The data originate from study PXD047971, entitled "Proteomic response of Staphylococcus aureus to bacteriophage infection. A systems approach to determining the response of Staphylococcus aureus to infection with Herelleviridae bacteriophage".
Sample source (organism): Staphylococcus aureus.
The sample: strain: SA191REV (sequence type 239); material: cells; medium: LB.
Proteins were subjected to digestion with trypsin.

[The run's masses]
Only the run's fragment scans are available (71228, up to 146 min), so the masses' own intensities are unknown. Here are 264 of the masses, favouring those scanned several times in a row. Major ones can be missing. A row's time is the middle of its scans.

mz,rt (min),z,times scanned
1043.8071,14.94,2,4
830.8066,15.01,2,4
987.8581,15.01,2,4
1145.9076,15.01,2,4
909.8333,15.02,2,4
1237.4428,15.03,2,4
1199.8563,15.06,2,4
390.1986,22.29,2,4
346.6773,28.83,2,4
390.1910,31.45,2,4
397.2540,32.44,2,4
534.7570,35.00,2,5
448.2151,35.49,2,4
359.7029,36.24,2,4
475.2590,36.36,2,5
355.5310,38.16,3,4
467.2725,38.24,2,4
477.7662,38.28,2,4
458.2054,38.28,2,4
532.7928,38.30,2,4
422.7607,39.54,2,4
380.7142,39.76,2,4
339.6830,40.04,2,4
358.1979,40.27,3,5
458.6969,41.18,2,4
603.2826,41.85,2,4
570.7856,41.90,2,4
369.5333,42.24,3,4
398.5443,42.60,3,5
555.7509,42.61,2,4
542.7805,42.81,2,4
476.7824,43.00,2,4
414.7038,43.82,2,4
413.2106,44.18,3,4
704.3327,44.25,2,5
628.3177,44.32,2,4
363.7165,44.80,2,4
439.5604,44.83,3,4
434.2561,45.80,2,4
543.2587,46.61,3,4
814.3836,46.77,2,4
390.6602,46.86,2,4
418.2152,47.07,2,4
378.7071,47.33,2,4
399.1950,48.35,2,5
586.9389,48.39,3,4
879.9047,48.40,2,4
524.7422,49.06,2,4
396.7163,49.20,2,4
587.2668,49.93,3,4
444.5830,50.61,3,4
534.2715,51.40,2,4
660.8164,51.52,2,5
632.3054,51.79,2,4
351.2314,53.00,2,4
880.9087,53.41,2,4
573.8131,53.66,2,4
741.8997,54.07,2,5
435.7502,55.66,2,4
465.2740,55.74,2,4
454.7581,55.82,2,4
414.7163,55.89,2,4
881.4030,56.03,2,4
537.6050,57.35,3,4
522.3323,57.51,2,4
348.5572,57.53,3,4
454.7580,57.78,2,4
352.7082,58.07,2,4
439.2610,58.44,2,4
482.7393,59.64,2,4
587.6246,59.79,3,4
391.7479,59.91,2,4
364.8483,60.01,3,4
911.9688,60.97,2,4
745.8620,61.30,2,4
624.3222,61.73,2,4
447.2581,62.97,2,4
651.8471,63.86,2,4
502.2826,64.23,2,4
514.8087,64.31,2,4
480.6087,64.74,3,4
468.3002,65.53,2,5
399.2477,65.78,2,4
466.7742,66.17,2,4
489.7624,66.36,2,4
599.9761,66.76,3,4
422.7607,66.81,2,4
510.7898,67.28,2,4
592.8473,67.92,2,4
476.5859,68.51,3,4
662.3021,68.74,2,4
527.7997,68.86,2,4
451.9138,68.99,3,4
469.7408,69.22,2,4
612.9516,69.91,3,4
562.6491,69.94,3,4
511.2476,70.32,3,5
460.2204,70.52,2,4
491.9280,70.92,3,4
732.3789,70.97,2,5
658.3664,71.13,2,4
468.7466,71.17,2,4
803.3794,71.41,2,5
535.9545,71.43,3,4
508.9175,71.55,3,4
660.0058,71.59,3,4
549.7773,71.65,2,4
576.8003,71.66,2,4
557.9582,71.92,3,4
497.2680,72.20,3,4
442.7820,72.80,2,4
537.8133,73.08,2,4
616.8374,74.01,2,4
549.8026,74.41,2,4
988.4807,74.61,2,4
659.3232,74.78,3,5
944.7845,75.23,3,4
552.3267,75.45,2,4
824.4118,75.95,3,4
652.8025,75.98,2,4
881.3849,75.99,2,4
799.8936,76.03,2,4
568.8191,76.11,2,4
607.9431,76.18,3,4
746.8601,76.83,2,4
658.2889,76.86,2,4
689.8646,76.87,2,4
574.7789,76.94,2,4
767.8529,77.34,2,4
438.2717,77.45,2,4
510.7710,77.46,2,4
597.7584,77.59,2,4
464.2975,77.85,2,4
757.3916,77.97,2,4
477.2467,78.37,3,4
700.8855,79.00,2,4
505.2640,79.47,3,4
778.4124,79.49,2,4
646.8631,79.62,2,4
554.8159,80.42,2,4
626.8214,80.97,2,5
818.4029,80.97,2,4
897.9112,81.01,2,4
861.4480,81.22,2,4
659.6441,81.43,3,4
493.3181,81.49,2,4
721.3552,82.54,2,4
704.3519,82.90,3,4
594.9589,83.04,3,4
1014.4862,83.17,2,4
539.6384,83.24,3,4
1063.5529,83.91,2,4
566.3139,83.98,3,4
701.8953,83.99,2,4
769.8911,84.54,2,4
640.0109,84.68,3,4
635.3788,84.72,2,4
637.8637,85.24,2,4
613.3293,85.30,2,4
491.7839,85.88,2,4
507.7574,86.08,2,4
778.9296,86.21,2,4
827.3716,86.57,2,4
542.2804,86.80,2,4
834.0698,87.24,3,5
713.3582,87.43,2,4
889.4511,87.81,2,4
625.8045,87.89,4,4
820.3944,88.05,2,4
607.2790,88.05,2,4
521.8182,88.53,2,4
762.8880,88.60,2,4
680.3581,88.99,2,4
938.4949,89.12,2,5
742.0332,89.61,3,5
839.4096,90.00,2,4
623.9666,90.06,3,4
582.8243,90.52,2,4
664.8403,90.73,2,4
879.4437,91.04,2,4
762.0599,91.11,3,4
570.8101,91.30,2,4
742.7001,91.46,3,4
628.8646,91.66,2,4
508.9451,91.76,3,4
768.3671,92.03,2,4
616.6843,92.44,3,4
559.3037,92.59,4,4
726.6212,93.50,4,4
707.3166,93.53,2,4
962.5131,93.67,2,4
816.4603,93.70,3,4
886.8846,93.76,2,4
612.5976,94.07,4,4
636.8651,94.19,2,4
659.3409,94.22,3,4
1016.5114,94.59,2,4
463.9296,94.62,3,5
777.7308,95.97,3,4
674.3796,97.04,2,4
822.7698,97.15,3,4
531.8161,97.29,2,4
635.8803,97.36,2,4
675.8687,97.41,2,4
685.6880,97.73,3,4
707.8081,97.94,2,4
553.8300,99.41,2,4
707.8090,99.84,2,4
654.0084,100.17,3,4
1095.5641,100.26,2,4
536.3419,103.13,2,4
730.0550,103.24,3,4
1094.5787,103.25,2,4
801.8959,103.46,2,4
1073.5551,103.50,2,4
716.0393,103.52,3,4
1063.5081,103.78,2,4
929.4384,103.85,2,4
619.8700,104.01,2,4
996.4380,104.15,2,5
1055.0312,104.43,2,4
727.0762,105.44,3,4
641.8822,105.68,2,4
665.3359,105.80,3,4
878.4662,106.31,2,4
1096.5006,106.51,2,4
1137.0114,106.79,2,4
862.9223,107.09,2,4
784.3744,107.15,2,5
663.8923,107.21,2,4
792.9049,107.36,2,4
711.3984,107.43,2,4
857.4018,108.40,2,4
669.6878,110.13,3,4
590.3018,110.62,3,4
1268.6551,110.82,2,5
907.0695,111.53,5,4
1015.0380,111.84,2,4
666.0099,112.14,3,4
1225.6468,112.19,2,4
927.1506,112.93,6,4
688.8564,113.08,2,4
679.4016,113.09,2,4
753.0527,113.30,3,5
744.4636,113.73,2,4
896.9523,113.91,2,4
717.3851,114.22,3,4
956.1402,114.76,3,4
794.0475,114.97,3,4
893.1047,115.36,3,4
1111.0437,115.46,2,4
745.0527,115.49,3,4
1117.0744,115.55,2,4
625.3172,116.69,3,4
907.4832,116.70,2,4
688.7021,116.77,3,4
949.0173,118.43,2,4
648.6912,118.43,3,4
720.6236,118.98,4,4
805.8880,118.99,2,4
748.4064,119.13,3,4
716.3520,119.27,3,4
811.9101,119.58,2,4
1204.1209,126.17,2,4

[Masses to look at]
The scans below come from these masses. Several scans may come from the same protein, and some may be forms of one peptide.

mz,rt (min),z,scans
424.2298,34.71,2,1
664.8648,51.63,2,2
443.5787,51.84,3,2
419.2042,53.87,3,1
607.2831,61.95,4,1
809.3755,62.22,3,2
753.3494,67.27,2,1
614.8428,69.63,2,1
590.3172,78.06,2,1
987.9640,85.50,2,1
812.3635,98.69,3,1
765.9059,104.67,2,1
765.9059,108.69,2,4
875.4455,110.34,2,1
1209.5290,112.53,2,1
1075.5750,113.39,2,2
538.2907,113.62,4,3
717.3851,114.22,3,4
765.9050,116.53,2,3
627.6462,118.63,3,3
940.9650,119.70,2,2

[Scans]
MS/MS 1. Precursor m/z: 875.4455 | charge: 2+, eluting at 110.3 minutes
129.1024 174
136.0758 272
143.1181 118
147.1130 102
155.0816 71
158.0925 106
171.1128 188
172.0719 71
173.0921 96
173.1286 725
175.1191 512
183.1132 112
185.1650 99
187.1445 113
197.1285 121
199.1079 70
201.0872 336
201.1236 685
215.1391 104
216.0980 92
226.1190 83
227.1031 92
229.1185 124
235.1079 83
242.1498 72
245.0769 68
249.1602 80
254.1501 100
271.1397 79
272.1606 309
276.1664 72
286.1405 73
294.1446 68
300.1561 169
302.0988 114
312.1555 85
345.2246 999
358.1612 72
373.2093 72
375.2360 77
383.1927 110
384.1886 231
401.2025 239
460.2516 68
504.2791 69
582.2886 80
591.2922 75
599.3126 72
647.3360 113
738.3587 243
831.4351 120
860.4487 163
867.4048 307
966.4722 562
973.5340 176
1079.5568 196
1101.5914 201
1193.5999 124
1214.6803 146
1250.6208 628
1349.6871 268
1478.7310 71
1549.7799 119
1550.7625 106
Proposed sequence: TVAEVGNIVEFMDGLR 99%
Ion assignments: int. VA-CO 143.1181, y1-NH3 158.0925, int. VA 171.1128, int. GN 172.0719, int. AE-CO 173.0921, a2 173.1286, y1 175.1191, b2-H2O 183.1132, int. AE 201.0872, b2 201.1236, int. EV 229.1185, b3-H2O 254.1501, int. VGN 271.1397, b3 272.1606, int. EVG 286.1405, int. VAE 300.1561, y3 345.2246, a4 373.2093, b4-H2O 383.1927, b4 401.2025, y4 460.2516, y5 591.2922, y6 738.3587, y7 867.4048, y8 966.4722, y9 1079.5568, y10 1193.5999, y11 1250.6208, y12 1349.6871, y13 1478.7310, y14 1549.7799

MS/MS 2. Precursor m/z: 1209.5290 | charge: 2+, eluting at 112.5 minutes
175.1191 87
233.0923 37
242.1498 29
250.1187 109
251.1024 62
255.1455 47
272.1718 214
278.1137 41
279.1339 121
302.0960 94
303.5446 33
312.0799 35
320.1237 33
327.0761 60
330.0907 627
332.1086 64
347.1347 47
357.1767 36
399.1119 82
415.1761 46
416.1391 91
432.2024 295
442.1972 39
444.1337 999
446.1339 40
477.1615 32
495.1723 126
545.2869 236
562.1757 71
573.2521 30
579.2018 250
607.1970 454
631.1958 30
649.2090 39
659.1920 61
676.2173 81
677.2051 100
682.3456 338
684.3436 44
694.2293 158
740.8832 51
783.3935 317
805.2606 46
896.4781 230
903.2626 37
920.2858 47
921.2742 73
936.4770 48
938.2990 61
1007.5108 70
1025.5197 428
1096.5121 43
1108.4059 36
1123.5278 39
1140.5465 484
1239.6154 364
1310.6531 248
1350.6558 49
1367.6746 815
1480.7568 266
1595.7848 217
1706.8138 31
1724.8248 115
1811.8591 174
Proposed sequence: C(pyrocam)WNYSEDLGAVDELTHLC(cam)PR 75%
Ion assignments: y1 175.1191, int. YS-H2O 233.0923, int. LGA 242.1498, int. NY-CO 250.1187, int. YS 251.1024, y2-NH3 255.1455, y2 272.1718, int. NY 278.1137, a2 302.0960, b2-H2O 312.0799, b2 330.0907, int. SED 332.1086, int. DLGA 357.1767, y3-NH3 415.1761, a3 416.1391, y3 432.2024, b3 444.1337, int. YSED 495.1723, y4 545.2869, a4 579.2018, b4 607.1970, b5-H2O 676.2173, b5-NH3 677.2051, y5 682.3456, y12²⁺ 684.3436, b5 694.2293, y13²⁺ 740.8832, y6 783.3935, b6-H2O 805.2606, y7 896.4781, b7-H2O 920.2858, b7-NH3 921.2742, b7 938.2990, y8-H2O 1007.5108, y8 1025.5197, b9 1108.4059, y9-NH3 1123.5278, y9 1140.5465, y10 1239.6154, y11 1310.6531, y12-NH3 1350.6558, y12 1367.6746, y13 1480.7568, y14 1595.7848, y15-H2O 1706.8138, y15 1724.8248, y16 1811.8591

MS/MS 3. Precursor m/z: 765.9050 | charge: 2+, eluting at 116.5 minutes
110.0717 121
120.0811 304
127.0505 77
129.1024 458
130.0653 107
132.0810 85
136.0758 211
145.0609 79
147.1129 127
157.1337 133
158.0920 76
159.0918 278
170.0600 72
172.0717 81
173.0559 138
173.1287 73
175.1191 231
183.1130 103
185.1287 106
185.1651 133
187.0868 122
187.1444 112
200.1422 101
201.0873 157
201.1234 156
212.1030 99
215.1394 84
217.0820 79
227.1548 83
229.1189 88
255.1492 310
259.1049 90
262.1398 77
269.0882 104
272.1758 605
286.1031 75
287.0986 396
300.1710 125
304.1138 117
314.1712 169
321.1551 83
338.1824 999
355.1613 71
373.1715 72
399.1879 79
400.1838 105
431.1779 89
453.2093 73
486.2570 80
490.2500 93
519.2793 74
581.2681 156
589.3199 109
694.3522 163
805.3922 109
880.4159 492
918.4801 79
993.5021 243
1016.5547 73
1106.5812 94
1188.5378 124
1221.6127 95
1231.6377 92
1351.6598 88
Proposed sequence: LSEKELENLNVDK 40%
Ion assignments: y1-H2O 129.1024, y1 147.1129, a2 173.1287, b2-H2O 183.1130, b2 201.1234, y2 262.1398

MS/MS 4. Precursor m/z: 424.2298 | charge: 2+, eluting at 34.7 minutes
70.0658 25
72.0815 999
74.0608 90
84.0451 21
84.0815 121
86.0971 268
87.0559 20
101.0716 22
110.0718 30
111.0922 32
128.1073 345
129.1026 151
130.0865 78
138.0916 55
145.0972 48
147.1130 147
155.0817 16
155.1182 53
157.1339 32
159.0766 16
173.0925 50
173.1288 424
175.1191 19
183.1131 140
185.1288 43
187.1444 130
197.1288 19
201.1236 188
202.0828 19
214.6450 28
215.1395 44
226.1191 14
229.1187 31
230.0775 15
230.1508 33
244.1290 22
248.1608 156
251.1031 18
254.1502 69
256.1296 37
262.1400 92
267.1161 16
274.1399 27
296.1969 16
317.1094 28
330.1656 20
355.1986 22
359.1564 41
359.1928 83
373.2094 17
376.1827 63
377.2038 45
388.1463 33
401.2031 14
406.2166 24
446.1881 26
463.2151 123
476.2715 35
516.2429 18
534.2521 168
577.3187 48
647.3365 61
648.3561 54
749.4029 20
Proposed sequence: VTIASNDK 99%
Ion assignments: V immonium 72.0815, T immonium 74.0608, K-NH3 immonium 84.0815, L/I immonium 86.0971, N immonium 87.0559, y1-H2O 129.1026, y1-NH3 130.0865, y1 147.1130, int. IA-CO 157.1339, int. AS 159.0766, a2 173.1288, b2-H2O 183.1131, int. IA 185.1288, int. TI-CO 187.1444, int. TI-H2O 197.1288, b2 201.1236, int. SN 202.0828, int. TI 215.1395, int. ND 230.0775, y2-H2O 244.1290, y2 262.1400, b3-H2O 296.1969, int. SND 317.1094, y3-NH3 359.1564, int. TIAS 373.2094, y3 376.1827, int. ASND 388.1463, y4-NH3 446.1881, y4 463.2151, y5-H2O 516.2429, y5 534.2521, y6 647.3365

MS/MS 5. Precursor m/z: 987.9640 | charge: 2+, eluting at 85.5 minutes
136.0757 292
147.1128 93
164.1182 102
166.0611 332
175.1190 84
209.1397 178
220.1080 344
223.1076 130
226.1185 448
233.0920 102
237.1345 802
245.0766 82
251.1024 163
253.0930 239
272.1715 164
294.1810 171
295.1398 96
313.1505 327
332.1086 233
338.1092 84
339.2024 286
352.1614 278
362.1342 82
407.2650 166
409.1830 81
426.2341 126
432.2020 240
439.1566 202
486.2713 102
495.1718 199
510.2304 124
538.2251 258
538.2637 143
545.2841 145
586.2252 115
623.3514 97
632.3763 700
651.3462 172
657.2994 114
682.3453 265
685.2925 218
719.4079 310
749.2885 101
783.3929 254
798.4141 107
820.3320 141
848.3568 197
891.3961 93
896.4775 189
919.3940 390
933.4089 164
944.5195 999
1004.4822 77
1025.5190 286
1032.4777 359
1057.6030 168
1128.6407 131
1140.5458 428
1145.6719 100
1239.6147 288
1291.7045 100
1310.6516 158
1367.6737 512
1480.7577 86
Proposed sequence: YSEDLGAVDELTHLC(cam)PR 99%
Ion assignments: Y immonium 136.0757, y1 175.1190, a2 223.1076, b2-H2O 233.0920, b2 251.1024, y2 272.1715, int. SED 332.1086, b3-H2O 362.1342, y3 432.2020, b4 495.1718, y4 545.2841, y5 682.3453, y6 783.3929, y7 896.4775, y8 1025.5190, y9 1140.5458, y10 1239.6147, y11 1310.6516, y12 1367.6737, y13 1480.7577

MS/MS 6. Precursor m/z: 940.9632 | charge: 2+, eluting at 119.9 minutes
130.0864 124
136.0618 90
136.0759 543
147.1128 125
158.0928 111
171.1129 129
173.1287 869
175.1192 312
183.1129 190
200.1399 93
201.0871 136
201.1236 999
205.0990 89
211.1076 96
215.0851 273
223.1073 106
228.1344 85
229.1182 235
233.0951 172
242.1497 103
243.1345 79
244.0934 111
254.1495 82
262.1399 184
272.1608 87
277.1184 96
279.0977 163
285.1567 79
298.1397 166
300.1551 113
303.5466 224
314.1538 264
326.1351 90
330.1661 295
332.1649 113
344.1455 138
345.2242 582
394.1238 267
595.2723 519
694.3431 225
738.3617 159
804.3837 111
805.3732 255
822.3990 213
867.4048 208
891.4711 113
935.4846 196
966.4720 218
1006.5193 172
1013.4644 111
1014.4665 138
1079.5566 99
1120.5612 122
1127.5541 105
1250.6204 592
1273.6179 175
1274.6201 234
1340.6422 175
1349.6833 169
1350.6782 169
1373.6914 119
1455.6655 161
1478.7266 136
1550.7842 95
Relative to scan 1, the neutral mass is about 131.04 Da heavier. Shared peaks include scan 1's y3, y6, y7, y8, y9, y11, y12 and y13. Moved by the same mass: that scan's b2 to 332.1649 (b3 here).
Proposed sequence: MTVAEVGNIVEFMDGLR 99%
Ion assignments: y1-NH3 158.0928, y1 175.1192, a2 205.0990, b2-H2O 215.0851, b2 233.0951, int. TVA-H2O 254.1495, int. TVA 272.1608, int. GNI 285.1567, int. VAE 300.1551, b3-H2O 314.1538, b3 332.1649, y3 345.2242, y6 738.3617, y7 867.4048, y8 966.4720, y9 1079.5566, y11 1250.6204, b12-NH3 1273.6179, b12-NH3+i 1274.6201, y12 1349.6833, y12+i 1350.6782, y13 1478.7266

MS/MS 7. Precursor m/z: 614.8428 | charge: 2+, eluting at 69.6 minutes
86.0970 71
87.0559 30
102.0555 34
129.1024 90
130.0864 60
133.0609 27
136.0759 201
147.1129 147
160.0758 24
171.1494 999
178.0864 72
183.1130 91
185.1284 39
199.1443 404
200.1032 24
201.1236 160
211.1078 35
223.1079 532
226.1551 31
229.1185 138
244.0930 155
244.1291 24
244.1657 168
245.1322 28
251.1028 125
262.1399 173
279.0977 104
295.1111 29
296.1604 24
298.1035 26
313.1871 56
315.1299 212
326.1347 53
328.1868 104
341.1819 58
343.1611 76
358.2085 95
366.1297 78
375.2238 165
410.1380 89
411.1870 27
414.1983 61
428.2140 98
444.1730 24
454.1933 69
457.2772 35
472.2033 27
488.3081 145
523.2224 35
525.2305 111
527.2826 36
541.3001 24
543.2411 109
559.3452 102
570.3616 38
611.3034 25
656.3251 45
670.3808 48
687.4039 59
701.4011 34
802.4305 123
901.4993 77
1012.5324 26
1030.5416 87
Proposed sequence: VVEVDQALLDK 99%
Ion assignments: L/I immonium 86.0970, E immonium 102.0555, y1-H2O 129.1024, y1-NH3 130.0864, y1 147.1129, a2 171.1494, int. AL 185.1284, b2 199.1443, int. QA 200.1032, int. VE-CO 201.1236, int. VE-H2O 211.1078, int. VE 229.1185, int. DQ 244.0930, y2-H2O 244.1291, y2 262.1399, int. QAL 313.1871, int. DQA 315.1299, b3 328.1868, int. VDQ 343.1611, y3 375.2238, int. VDQA 414.1983, int. DQAL 428.2140, int. EVDQ 472.2033, y4 488.3081, y5 559.3452, y6-NH3 670.3808, y6 687.4039, y7 802.4305, y8 901.4993, y9-H2O 1012.5324, y9 1030.5416
Likely also present: SYDYMLVNPK, charge 2, m/z 615.30; its peaks: y2 244.1657, b2 251.1028, y3 358.2085, b3 366.1297, y4 457.2772, y5 570.3616, y6 701.4011

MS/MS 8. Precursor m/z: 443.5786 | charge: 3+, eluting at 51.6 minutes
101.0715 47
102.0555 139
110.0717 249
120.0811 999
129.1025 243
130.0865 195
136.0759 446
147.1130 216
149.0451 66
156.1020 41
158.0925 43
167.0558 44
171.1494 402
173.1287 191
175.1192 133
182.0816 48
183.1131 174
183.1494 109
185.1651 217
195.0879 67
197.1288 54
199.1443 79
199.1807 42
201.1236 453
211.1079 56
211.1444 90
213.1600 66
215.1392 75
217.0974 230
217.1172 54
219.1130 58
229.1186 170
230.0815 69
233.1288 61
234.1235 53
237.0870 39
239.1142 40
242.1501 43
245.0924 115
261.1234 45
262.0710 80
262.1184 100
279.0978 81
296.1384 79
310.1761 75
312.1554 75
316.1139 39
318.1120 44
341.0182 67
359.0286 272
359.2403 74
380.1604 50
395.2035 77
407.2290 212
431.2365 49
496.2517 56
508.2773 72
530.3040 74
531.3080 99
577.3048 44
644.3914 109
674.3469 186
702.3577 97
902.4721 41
Proposed sequence: VVEVTVGHTPYK 99%
Ion assignments: E immonium 102.0555, H immonium 110.0717, y1-H2O 129.1025, y1-NH3 130.0865, Y immonium 136.0759, y1 147.1130, a2 171.1494, b2 199.1443, y2 310.1761, int. TVGH 395.2035, y3 407.2290, y4 508.2773, y6 702.3577, y8 902.4721

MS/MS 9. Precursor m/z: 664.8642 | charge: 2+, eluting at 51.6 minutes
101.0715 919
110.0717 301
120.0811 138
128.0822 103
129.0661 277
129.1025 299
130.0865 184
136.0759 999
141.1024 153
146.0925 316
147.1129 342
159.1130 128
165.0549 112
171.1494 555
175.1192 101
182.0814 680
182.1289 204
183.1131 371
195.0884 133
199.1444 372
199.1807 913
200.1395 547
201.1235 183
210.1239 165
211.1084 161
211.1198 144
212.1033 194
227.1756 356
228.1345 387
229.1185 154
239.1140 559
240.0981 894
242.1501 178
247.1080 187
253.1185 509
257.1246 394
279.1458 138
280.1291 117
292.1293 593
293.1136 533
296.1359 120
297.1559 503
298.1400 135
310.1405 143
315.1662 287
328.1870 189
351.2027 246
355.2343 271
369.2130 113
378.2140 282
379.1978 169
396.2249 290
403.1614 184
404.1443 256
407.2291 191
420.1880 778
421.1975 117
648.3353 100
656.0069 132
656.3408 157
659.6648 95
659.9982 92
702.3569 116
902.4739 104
Same neutral mass as scan 8, at another charge and at about the same time. Shared peaks include scan 8's b2, y1, y3, y6 and y8.
Proposed sequence: VVEVTVGHTPYK 99%
Ion assignments: H immonium 110.0717, y1-H2O 129.1025, y1-NH3 130.0865, Y immonium 136.0759, y1 147.1129, a2 171.1494, b2 199.1444, b3 328.1870, y3 407.2291, y6 702.3569, y8 902.4739

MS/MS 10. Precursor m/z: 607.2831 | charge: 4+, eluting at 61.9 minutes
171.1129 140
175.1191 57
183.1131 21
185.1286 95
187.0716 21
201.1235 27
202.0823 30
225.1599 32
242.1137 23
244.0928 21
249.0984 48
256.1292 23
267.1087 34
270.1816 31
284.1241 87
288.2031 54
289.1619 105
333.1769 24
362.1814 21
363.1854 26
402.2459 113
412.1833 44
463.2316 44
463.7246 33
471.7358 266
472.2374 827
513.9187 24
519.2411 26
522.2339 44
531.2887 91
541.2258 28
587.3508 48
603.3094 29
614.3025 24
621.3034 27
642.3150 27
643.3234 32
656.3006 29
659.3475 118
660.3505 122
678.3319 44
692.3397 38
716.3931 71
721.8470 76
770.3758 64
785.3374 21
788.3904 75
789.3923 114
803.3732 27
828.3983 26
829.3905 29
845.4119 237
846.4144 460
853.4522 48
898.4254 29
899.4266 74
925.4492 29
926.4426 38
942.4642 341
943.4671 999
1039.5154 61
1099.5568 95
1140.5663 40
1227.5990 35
Proposed sequence: LDDQATAYEHGDIVIEHADGEK 60%
Ion assignments: a2 201.1235, y3 333.1769, y5 519.2411, y6 656.3006, y7 785.3374, y8 898.4254
Likely also present: IGVPGEQELGGR, charge 2, m/z 606.32; its peaks: b2 171.1129, y1 175.1191, b3 270.1816, y3 289.1619, y4 402.2459, y5 531.2887, y6 659.3475, y7 788.3904, y8 845.4119, y9 942.4642

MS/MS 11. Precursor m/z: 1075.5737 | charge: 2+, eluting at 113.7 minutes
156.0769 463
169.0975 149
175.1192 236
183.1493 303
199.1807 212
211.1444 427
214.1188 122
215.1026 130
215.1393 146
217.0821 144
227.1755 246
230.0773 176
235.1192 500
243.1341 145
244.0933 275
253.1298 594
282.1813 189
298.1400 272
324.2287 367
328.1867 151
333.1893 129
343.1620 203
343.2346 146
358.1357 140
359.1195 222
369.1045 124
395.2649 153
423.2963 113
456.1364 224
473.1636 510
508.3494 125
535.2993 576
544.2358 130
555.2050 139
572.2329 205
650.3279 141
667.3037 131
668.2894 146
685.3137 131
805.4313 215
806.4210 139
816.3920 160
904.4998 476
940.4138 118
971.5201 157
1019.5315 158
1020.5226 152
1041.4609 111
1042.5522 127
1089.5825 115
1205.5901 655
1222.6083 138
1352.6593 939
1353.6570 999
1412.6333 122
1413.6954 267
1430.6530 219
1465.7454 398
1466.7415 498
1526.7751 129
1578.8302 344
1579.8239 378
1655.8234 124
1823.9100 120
Proposed sequence: LLAPILVHTAEEVWSHTPH 60%
Ion assignments: y1 156.0769, a2 199.1807, b2 227.1755, y2-H2O 235.1192, y2 253.1298, b4 395.2649, b5 508.3494, y12-H2O 1412.6333, y12 1430.6530

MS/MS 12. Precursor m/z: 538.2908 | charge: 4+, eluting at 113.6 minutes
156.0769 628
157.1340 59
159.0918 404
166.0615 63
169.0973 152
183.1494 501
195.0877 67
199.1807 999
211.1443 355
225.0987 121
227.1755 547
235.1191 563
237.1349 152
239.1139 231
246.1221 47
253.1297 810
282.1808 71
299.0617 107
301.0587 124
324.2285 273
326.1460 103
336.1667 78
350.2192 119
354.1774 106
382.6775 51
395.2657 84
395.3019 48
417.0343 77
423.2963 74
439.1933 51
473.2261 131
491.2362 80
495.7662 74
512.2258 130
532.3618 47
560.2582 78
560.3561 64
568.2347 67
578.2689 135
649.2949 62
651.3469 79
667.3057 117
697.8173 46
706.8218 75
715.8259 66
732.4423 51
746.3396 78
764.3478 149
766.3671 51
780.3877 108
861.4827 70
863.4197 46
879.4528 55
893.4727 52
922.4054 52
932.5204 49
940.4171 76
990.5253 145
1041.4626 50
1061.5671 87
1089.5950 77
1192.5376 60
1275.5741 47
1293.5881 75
Proposed sequence: LLAPILVHTAEEVWSHTPH 99%
Ion assignments: y1 156.0769, W immonium 159.0918, int. AP 169.0973, int. PI-CO 183.1494, a2 199.1807, int. PI 211.1443, int. SH 225.0987, b2 227.1755, y2-H2O 235.1191, int. VH 237.1349, int. HT 239.1139, y4²⁺ 246.1221, y2 253.1297, int. LAP 282.1808, int. PIL 324.2285, int. SHT 326.1460, y3-H2O 336.1667, int. LVH 350.2192, y3 354.1774, y6²⁺ 382.6775, b4 395.2657, int. PILV 423.2963, int. HTAE 439.1933, y4-H2O 473.2261, y4 491.2362, int. WSHT 512.2258, y5-H2O 560.2582, int. PILVH 560.3561, y5 578.2689, y12-H2O²⁺ 706.8218, y12²⁺ 715.8259, y6-H2O 746.3396, y6 764.3478, y7 863.4197, y10 1192.5376, y11-H2O 1275.5741, y11 1293.5881

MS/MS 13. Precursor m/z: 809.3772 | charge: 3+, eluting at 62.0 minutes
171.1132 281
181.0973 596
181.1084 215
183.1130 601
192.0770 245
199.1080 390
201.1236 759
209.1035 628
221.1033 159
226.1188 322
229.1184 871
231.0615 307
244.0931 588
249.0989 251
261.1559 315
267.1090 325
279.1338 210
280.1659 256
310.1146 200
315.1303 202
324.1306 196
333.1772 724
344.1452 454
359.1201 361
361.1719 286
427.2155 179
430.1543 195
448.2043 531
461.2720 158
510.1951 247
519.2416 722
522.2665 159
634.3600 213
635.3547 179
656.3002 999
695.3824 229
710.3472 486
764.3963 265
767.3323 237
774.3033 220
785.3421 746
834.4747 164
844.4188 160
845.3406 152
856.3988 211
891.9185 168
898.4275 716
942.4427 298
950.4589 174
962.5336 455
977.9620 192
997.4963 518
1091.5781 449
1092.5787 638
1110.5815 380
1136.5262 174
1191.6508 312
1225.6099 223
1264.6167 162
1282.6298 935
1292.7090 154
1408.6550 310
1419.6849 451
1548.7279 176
Proposed sequence: LDDQATAYEHGDIVIEHADGEK 99%
Ion assignments: int. HA-CO 181.1084, a2 201.1236, int. HA 209.1035, b2 229.1184, int. DD 231.0615, int. DQ 244.0931, int. EH-H2O 249.0989, int. EH 267.1090, int. HGD 310.1146, int. DQA 315.1303, int. EHG 324.1306, y3 333.1772, b3 344.1452, int. DDQ 359.1201, int. DDQA 430.1543, y4 448.2043, y5 519.2416, y6 656.3002, y13²⁺ 710.3472, y7-H2O 767.3323, y7 785.3421, y15²⁺ 856.3988, y16²⁺ 891.9185, y8 898.4275, y17²⁺ 942.4427, y18²⁺ 977.9620, y9 997.4963, y10-H2O 1092.5787, y10 1110.5815, y11 1225.6099, y12-H2O 1264.6167, y12 1282.6298, y13 1419.6849, y14 1548.7279

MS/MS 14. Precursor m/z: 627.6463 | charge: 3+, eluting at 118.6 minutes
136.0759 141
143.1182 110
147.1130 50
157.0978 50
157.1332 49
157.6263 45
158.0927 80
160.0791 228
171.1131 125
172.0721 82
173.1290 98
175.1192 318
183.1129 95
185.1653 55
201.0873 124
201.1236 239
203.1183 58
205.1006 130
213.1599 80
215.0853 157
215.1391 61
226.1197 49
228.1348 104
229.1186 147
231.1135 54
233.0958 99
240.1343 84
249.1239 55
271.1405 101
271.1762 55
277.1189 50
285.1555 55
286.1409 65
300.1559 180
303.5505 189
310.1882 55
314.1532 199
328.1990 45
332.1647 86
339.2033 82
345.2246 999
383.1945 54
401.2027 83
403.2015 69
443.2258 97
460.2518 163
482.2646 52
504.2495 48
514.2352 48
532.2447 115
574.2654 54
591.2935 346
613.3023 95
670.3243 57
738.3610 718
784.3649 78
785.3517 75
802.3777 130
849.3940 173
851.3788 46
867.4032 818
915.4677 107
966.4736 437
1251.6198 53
Same neutral mass as scan 6, in a different charge state. Shared peaks include scan 6's b2, b3, y1, y3, y6, y7 and y8.
Proposed sequence: MTVAEVGNIVEFMDGLR 99%
Ion assignments: int. VA-CO 143.1182, int. VG 157.0978, y1-NH3 158.0927, int. VA 171.1131, int. GN 172.0721, int. TV-CO 173.1290, y1 175.1192, int. TV-H2O 183.1129, int. IV-CO 185.1653, int. AE 201.0873, int. TV 201.1236, a2 205.1006, int. IV 213.1599, b2-H2O 215.0853, int. NI 228.1348, int. EV 229.1186, b2 233.0958, int. EF-CO 249.1239, int. VGN 271.1405, y2-NH3 271.1762, int. EF 277.1189, int. GNI 285.1555, int. EVG 286.1409, int. VAE 300.1559, b3-H2O 314.1532, y3-NH3 328.1990, b3 332.1647, y3 345.2246, int. TVAE 401.2027, b4 403.2015, y4-NH3 443.2258, y4 460.2518, a5 504.2495, b5-H2O 514.2352, b5 532.2447, y5-NH3 574.2654, y5 591.2935, b6-H2O 613.3023, b7-H2O 670.3243, y6 738.3610, b8-H2O 784.3649, b8-NH3 785.3517, b8 802.3777, y7-H2O 849.3940, y7 867.4032, b9 915.4677, y8 966.4736

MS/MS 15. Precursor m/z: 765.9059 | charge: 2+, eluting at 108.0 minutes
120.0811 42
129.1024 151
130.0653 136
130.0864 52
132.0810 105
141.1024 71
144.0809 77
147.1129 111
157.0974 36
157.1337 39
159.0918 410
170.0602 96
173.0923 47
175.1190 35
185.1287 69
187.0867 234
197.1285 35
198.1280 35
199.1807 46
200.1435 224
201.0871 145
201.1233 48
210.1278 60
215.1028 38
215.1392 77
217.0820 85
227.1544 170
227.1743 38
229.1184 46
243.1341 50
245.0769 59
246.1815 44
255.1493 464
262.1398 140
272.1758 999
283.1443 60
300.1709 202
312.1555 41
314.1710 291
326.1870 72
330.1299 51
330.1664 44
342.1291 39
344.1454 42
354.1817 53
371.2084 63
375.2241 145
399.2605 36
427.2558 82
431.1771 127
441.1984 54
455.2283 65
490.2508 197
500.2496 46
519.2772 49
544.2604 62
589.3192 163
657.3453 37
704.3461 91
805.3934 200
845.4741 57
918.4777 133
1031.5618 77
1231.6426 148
Proposed sequence: NGKAEMVNLNVVDK 45%
Ion assignments: y1-H2O 129.1024, y1-NH3 130.0864, y1 147.1129, y2 262.1398, a3 272.1758, b3-NH3 283.1443, b3 300.1709, int. VVD 314.1710, b4-NH3 354.1817, b4 371.2084, b5 500.2496, y9 1031.5618, y11 1231.6426

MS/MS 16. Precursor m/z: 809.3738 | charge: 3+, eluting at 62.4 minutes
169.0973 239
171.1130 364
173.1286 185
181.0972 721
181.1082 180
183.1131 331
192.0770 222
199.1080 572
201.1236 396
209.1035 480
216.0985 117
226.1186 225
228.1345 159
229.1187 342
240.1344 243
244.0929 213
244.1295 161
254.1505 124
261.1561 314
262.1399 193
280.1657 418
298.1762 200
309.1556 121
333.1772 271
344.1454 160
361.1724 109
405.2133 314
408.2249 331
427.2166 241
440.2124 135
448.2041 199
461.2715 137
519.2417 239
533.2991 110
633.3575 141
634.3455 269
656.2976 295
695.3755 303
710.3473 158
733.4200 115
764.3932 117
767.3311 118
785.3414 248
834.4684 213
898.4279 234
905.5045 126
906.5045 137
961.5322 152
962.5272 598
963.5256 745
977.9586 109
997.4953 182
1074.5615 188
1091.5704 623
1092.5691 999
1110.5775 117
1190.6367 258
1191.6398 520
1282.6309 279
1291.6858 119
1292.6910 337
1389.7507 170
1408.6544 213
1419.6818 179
Same precursor as scan 13 and at about the same time. Recurring here: scan 13's y7, y8, y9, y10, y12, y13, y13²⁺ and y18²⁺.
Proposed sequence: LDDQATAYEHGDIVIEHADGEK 99%
Ion assignments: a2 201.1236, int. ATA-H2O 226.1186, b2 229.1187, int. ADG 244.0929, int. ATA 244.1295, y3 333.1772, b3 344.1454, y4 448.2041, y5 519.2417, y6 656.2976, y13²⁺ 710.3473, y7-H2O 767.3311, y7 785.3414, y8 898.4279, y18²⁺ 977.9586, y9 997.4953, y10-H2O 1092.5691, y10 1110.5775, y12 1282.6309, y13 1419.6818
Likely also present: VGAPTVEGATVTATVNK, charge 2, m/z 807.94; its peaks: b3 228.1345, y2 261.1561, y4 461.2715, y6 633.3575, y10 961.5322

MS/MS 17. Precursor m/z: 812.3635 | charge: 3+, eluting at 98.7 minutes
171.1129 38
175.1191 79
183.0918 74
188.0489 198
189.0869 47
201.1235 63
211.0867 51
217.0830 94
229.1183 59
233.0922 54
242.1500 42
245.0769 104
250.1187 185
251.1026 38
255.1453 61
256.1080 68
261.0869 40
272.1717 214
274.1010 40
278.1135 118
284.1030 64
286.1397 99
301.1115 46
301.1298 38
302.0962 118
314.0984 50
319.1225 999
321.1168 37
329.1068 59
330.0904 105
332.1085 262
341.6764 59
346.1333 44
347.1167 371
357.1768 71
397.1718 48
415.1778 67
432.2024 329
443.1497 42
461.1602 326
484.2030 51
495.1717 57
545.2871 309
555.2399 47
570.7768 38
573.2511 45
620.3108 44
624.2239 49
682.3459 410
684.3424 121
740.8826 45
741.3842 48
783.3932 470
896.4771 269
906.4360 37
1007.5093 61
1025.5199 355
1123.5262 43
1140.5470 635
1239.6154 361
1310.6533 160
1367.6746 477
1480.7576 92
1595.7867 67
Compared with scan 5, the neutral mass is about 460.16 Da heavier. Shared peaks include that scan's y6, y7, y8, y9, y10, y11, y12 and y13.
Proposed sequence: C(cam)WNYSEDLGAVDELTHLC(cam)PR 99%
Ion assignments: int. LG 171.1129, y1 175.1191, int. SE-CO 189.0869, int. DL-CO 201.1235, int. SE 217.0830, int. DL 229.1183, int. YS-H2O 233.0922, int. LGA 242.1500, int. ED 245.0769, int. NY-CO 250.1187, int. YS 251.1026, y2-NH3 255.1453, y2 272.1717, int. NY 278.1135, int. DLG 286.1397, int. WN 301.1298, int. SED-H2O 314.0984, a2 319.1225, b2-H2O 329.1068, int. SED 332.1085, y5²⁺ 341.6764, b2 347.1167, int. DLGA 357.1768, y3-NH3 415.1778, y3 432.2024, b3-H2O 443.1497, b3 461.1602, int. YSED 495.1717, y4 545.2871, y9²⁺ 570.7768, y10²⁺ 620.3108, b4 624.2239, y5 682.3459, y12²⁺ 684.3424, y13²⁺ 740.8826, y13²⁺+i 741.3842, y6 783.3932, y7 896.4771, y16²⁺ 906.4360, y8-H2O 1007.5093, y8 1025.5199, y9-NH3 1123.5262, y9 1140.5470, y10 1239.6154, y11 1310.6533, y12 1367.6746, y13 1480.7576, y14 1595.7867

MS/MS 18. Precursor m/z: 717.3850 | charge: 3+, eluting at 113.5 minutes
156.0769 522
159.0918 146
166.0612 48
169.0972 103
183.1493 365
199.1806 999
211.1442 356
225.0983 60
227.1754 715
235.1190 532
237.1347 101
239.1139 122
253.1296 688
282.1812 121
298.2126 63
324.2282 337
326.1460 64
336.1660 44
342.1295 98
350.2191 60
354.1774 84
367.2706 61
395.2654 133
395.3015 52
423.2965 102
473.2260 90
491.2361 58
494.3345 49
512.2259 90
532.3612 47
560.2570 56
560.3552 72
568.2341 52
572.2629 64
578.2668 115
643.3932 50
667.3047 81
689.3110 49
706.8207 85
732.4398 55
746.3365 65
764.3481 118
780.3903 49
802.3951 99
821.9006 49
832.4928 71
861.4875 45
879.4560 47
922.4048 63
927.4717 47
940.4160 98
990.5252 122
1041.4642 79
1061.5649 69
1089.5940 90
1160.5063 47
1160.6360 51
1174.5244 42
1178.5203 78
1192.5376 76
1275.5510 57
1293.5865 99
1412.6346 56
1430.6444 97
Same neutral mass as scan 12, at another charge and at about the same time. Recurring here: that scan's y1, y2, y3, y4, y5, y6, y10 and y11.
Proposed sequence: LLAPILVHTAEEVWSHTPH 99%
Ion assignments: y1 156.0769, W immonium 159.0918, int. AP 169.0972, int. PI-CO 183.1493, a2 199.1806, int. PI 211.1442, int. SH 225.0983, b2 227.1754, y2-H2O 235.1190, int. VH 237.1347, int. HT 239.1139, y2 253.1296, int. LAP 282.1812, b3 298.2126, int. PIL 324.2282, int. SHT 326.1460, y3-H2O 336.1660, int. LVH 350.2191, y3 354.1774, a4 367.2706, b4 395.2654, int. PILV 423.2965, y4-H2O 473.2260, y4 491.2361, int. WSHT 512.2259, y5-H2O 560.2570, int. PILVH 560.3552, y5 578.2668, y12-H2O²⁺ 706.8207, y6-H2O 746.3365, y6 764.3481, y14²⁺ 821.9006, y10-H2O 1174.5244, y10 1192.5376, y11 1293.5865, y12-H2O 1412.6346, y12 1430.6444

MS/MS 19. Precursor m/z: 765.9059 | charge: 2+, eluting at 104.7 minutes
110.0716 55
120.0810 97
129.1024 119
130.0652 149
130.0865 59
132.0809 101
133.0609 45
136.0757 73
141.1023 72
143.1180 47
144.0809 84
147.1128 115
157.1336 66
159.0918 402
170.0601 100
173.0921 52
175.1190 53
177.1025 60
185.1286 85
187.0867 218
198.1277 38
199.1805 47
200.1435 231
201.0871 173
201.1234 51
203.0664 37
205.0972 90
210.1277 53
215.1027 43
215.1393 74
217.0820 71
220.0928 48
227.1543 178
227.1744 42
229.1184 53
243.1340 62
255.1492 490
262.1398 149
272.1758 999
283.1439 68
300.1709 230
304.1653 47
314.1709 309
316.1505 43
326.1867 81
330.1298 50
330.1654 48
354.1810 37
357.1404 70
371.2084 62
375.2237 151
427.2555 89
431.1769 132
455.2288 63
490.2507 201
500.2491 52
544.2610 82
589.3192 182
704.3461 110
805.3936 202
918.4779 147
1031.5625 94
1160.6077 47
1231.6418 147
Proposed sequence: NGKAEMVNLNVVDK 55%
Ion assignments: y1-H2O 129.1024, y1-NH3 130.0865, y1 147.1128, y2 262.1398, a3 272.1758, b3-NH3 283.1439, b3 300.1709, int. VVD 314.1709, b4-NH3 354.1810, b4 371.2084, b5 500.2491, y9 1031.5625, y10 1160.6077, y11 1231.6418

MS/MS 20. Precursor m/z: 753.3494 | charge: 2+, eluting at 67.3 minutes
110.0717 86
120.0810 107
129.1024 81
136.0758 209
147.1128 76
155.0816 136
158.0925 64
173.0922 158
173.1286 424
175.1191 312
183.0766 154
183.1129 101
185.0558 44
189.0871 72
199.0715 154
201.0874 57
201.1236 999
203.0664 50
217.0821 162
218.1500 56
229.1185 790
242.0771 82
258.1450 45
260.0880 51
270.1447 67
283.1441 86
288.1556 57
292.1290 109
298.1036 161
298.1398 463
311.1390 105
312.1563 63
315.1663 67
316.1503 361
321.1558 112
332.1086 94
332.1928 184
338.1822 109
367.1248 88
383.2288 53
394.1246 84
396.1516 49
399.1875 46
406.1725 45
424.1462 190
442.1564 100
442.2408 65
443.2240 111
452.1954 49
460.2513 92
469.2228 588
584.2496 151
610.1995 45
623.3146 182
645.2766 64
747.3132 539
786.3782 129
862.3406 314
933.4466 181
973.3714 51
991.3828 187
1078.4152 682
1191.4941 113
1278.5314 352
Proposed sequence: EADSGIFYYQNAK 99%
Ion assignments: F immonium 120.0810, y1-H2O 129.1024, Y immonium 136.0758, y1 147.1128, a2 173.0922, b2-H2O 183.0766, b2 201.0874, y2-NH3 201.1236, y2 218.1500, int. DSG-H2O 242.0771, int. SGI 258.1450, int. DSG 260.0880, b3-H2O 298.1036, y3-NH3 315.1663, y3 332.1928, int. YQN 406.1725, b5-H2O 442.1564, y4-H2O 442.2408, y4-NH3 443.2240, y4 460.2513, y5 623.3146, y6 786.3782, y7 933.4466

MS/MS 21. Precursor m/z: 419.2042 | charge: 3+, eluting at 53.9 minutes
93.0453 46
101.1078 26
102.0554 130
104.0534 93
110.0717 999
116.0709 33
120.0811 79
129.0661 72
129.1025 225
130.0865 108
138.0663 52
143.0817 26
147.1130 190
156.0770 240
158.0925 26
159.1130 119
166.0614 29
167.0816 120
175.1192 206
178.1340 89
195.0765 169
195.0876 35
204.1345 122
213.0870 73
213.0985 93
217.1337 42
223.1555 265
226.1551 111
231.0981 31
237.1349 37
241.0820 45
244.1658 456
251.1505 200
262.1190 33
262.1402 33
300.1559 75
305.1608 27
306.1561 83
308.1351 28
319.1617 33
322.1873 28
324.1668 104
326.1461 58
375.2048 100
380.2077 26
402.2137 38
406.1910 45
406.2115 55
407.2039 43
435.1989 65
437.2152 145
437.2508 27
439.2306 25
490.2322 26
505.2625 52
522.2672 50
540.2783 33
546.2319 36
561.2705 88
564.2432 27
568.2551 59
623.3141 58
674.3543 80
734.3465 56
Proposed sequence: EESVHLADMPK 99%
Ion assignments: K immonium 101.1078, a1 102.0554, M immonium 104.0534, H immonium 110.0717, y1-H2O 129.1025, y1-NH3 130.0865, y1 147.1130, y2-H2O 226.1551, a2 231.0981, b2-H2O 241.0820, y2 244.1658, int. LAD 300.1559, int. SVH-H2O 306.1561, int. HLA 322.1873, int. SVH 324.1668, y3 375.2048, y7²⁺ 406.2115, int. HLAD 437.2152, int. SVHL 437.2508, y4 490.2322, y5 561.2705, b5-H2O 564.2432, y6 674.3543
Likely also present: TSHITIVVSDGK, charge 3, m/z 419.57; its peaks: y2 204.1345, y3 319.1617, b3 326.1461, y4 406.1910, b4 439.2306, y5 505.2625, b5 540.2783

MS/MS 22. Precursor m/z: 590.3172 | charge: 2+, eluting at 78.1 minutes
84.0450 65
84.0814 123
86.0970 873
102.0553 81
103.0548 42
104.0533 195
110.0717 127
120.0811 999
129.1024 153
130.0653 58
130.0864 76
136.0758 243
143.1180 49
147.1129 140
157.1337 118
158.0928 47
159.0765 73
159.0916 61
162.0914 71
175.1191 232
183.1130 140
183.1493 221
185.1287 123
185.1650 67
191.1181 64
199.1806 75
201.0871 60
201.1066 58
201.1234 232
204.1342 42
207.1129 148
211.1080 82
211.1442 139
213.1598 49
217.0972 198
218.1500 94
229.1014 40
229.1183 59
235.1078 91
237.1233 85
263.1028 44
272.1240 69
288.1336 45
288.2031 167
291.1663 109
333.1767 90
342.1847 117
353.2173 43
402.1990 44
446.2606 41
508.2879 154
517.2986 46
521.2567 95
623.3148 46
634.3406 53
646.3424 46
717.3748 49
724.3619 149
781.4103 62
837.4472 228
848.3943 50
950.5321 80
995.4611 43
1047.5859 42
Proposed sequence: EVGLFLTESGK 98%
Ion assignments: E-H2O immonium 84.0450, K-NH3 immonium 84.0814, L/I immonium 86.0970, a1 102.0553, F immonium 120.0811, y1-H2O 129.1024, y1-NH3 130.0864, y1 147.1129, a2 201.1234, y2 204.1342, b2-H2O 211.1080, b2 229.1183, y3 291.1663, y4-H2O 402.1990, y5 521.2567, y6 634.3406, y7 781.4103
Likely also present: MPIITDVYAR, charge 2, m/z 589.82; its peaks: y1 175.1191, b2 229.1014, b3 342.1847, y4 508.2879, y5 623.3148, y6 724.3619, y7 837.4472, y8 950.5321, y9 1047.5859

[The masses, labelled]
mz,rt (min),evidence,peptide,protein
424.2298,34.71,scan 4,VTIASNDK,ileS
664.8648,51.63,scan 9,VVEVTVGHTPYK,isaB
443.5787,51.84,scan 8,VVEVTVGHTPYK,isaB
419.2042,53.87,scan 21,EESVHLADMPK,ileS
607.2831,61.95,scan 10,LDDQATAYEHGDIVIEHADGEK (uncertain),"ileS, if the peptide is right"
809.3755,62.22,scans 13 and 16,LDDQATAYEHGDIVIEHADGEK,ileS
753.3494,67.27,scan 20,EADSGIFYYQNAK,isaB
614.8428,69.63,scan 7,VVEVDQALLDK,ileS
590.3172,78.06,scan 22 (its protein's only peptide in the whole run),EVGLFLTESGK,nasE (rests on one peptide)
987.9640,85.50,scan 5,YSEDLGAVDELTHLC(cam)PR,ileS
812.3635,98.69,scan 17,C(cam)WNYSEDLGAVDELTHLC(cam)PR,ileS
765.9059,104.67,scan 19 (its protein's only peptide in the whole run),NGKAEMVNLNVVDK (uncertain),"Helix-turn-helix DNA binding protein (A0A380E1E7), if the peptide is right (rests on one peptide)"
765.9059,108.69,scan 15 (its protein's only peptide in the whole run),NGKAEMVNLNVVDK (only a guess),"Helix-turn-helix DNA binding protein (A0A380E1E7), if the peptide is right (rests on one peptide)"
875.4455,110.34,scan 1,TVAEVGNIVEFMDGLR,ykvS
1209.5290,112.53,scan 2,C(pyrocam)WNYSEDLGAVDELTHLC(cam)PR (uncertain),"ileS, if the peptide is right"
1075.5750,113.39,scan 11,LLAPILVHTAEEVWSHTPH (uncertain),"ileS, if the peptide is right"
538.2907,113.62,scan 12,LLAPILVHTAEEVWSHTPH,ileS
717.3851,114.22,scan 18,LLAPILVHTAEEVWSHTPH,ileS
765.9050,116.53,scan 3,LSEKELENLNVDK (only a guess),-
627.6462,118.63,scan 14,MTVAEVGNIVEFMDGLR,ykvS
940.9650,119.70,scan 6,MTVAEVGNIVEFMDGLR,ykvS

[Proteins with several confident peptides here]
- Scans 1, 6 and 14: 2 peptides of DUF2187 domain-containing protein (ykvS, A0A0D1H5K7). These scans cover residues 1-17 of its 58 residues.
- Scans 4, 5, 7, 12, 13, 16, 17, 18 and 21: 7 peptides of Isoleucine--tRNA ligase (ileS, P67508). These scans cover residues 755-773, 776-797, 829-836, 864-885 and 889-908 of its 917 residues. Scans 2, 10 and 11 may belong here too.
- Scans 8, 9 and 20: 2 peptides of Immunodominant staphylococcal antigen B (isaB, Q9LAB5). These scans cover residues 135-147 and 161-172 of its 175 residues.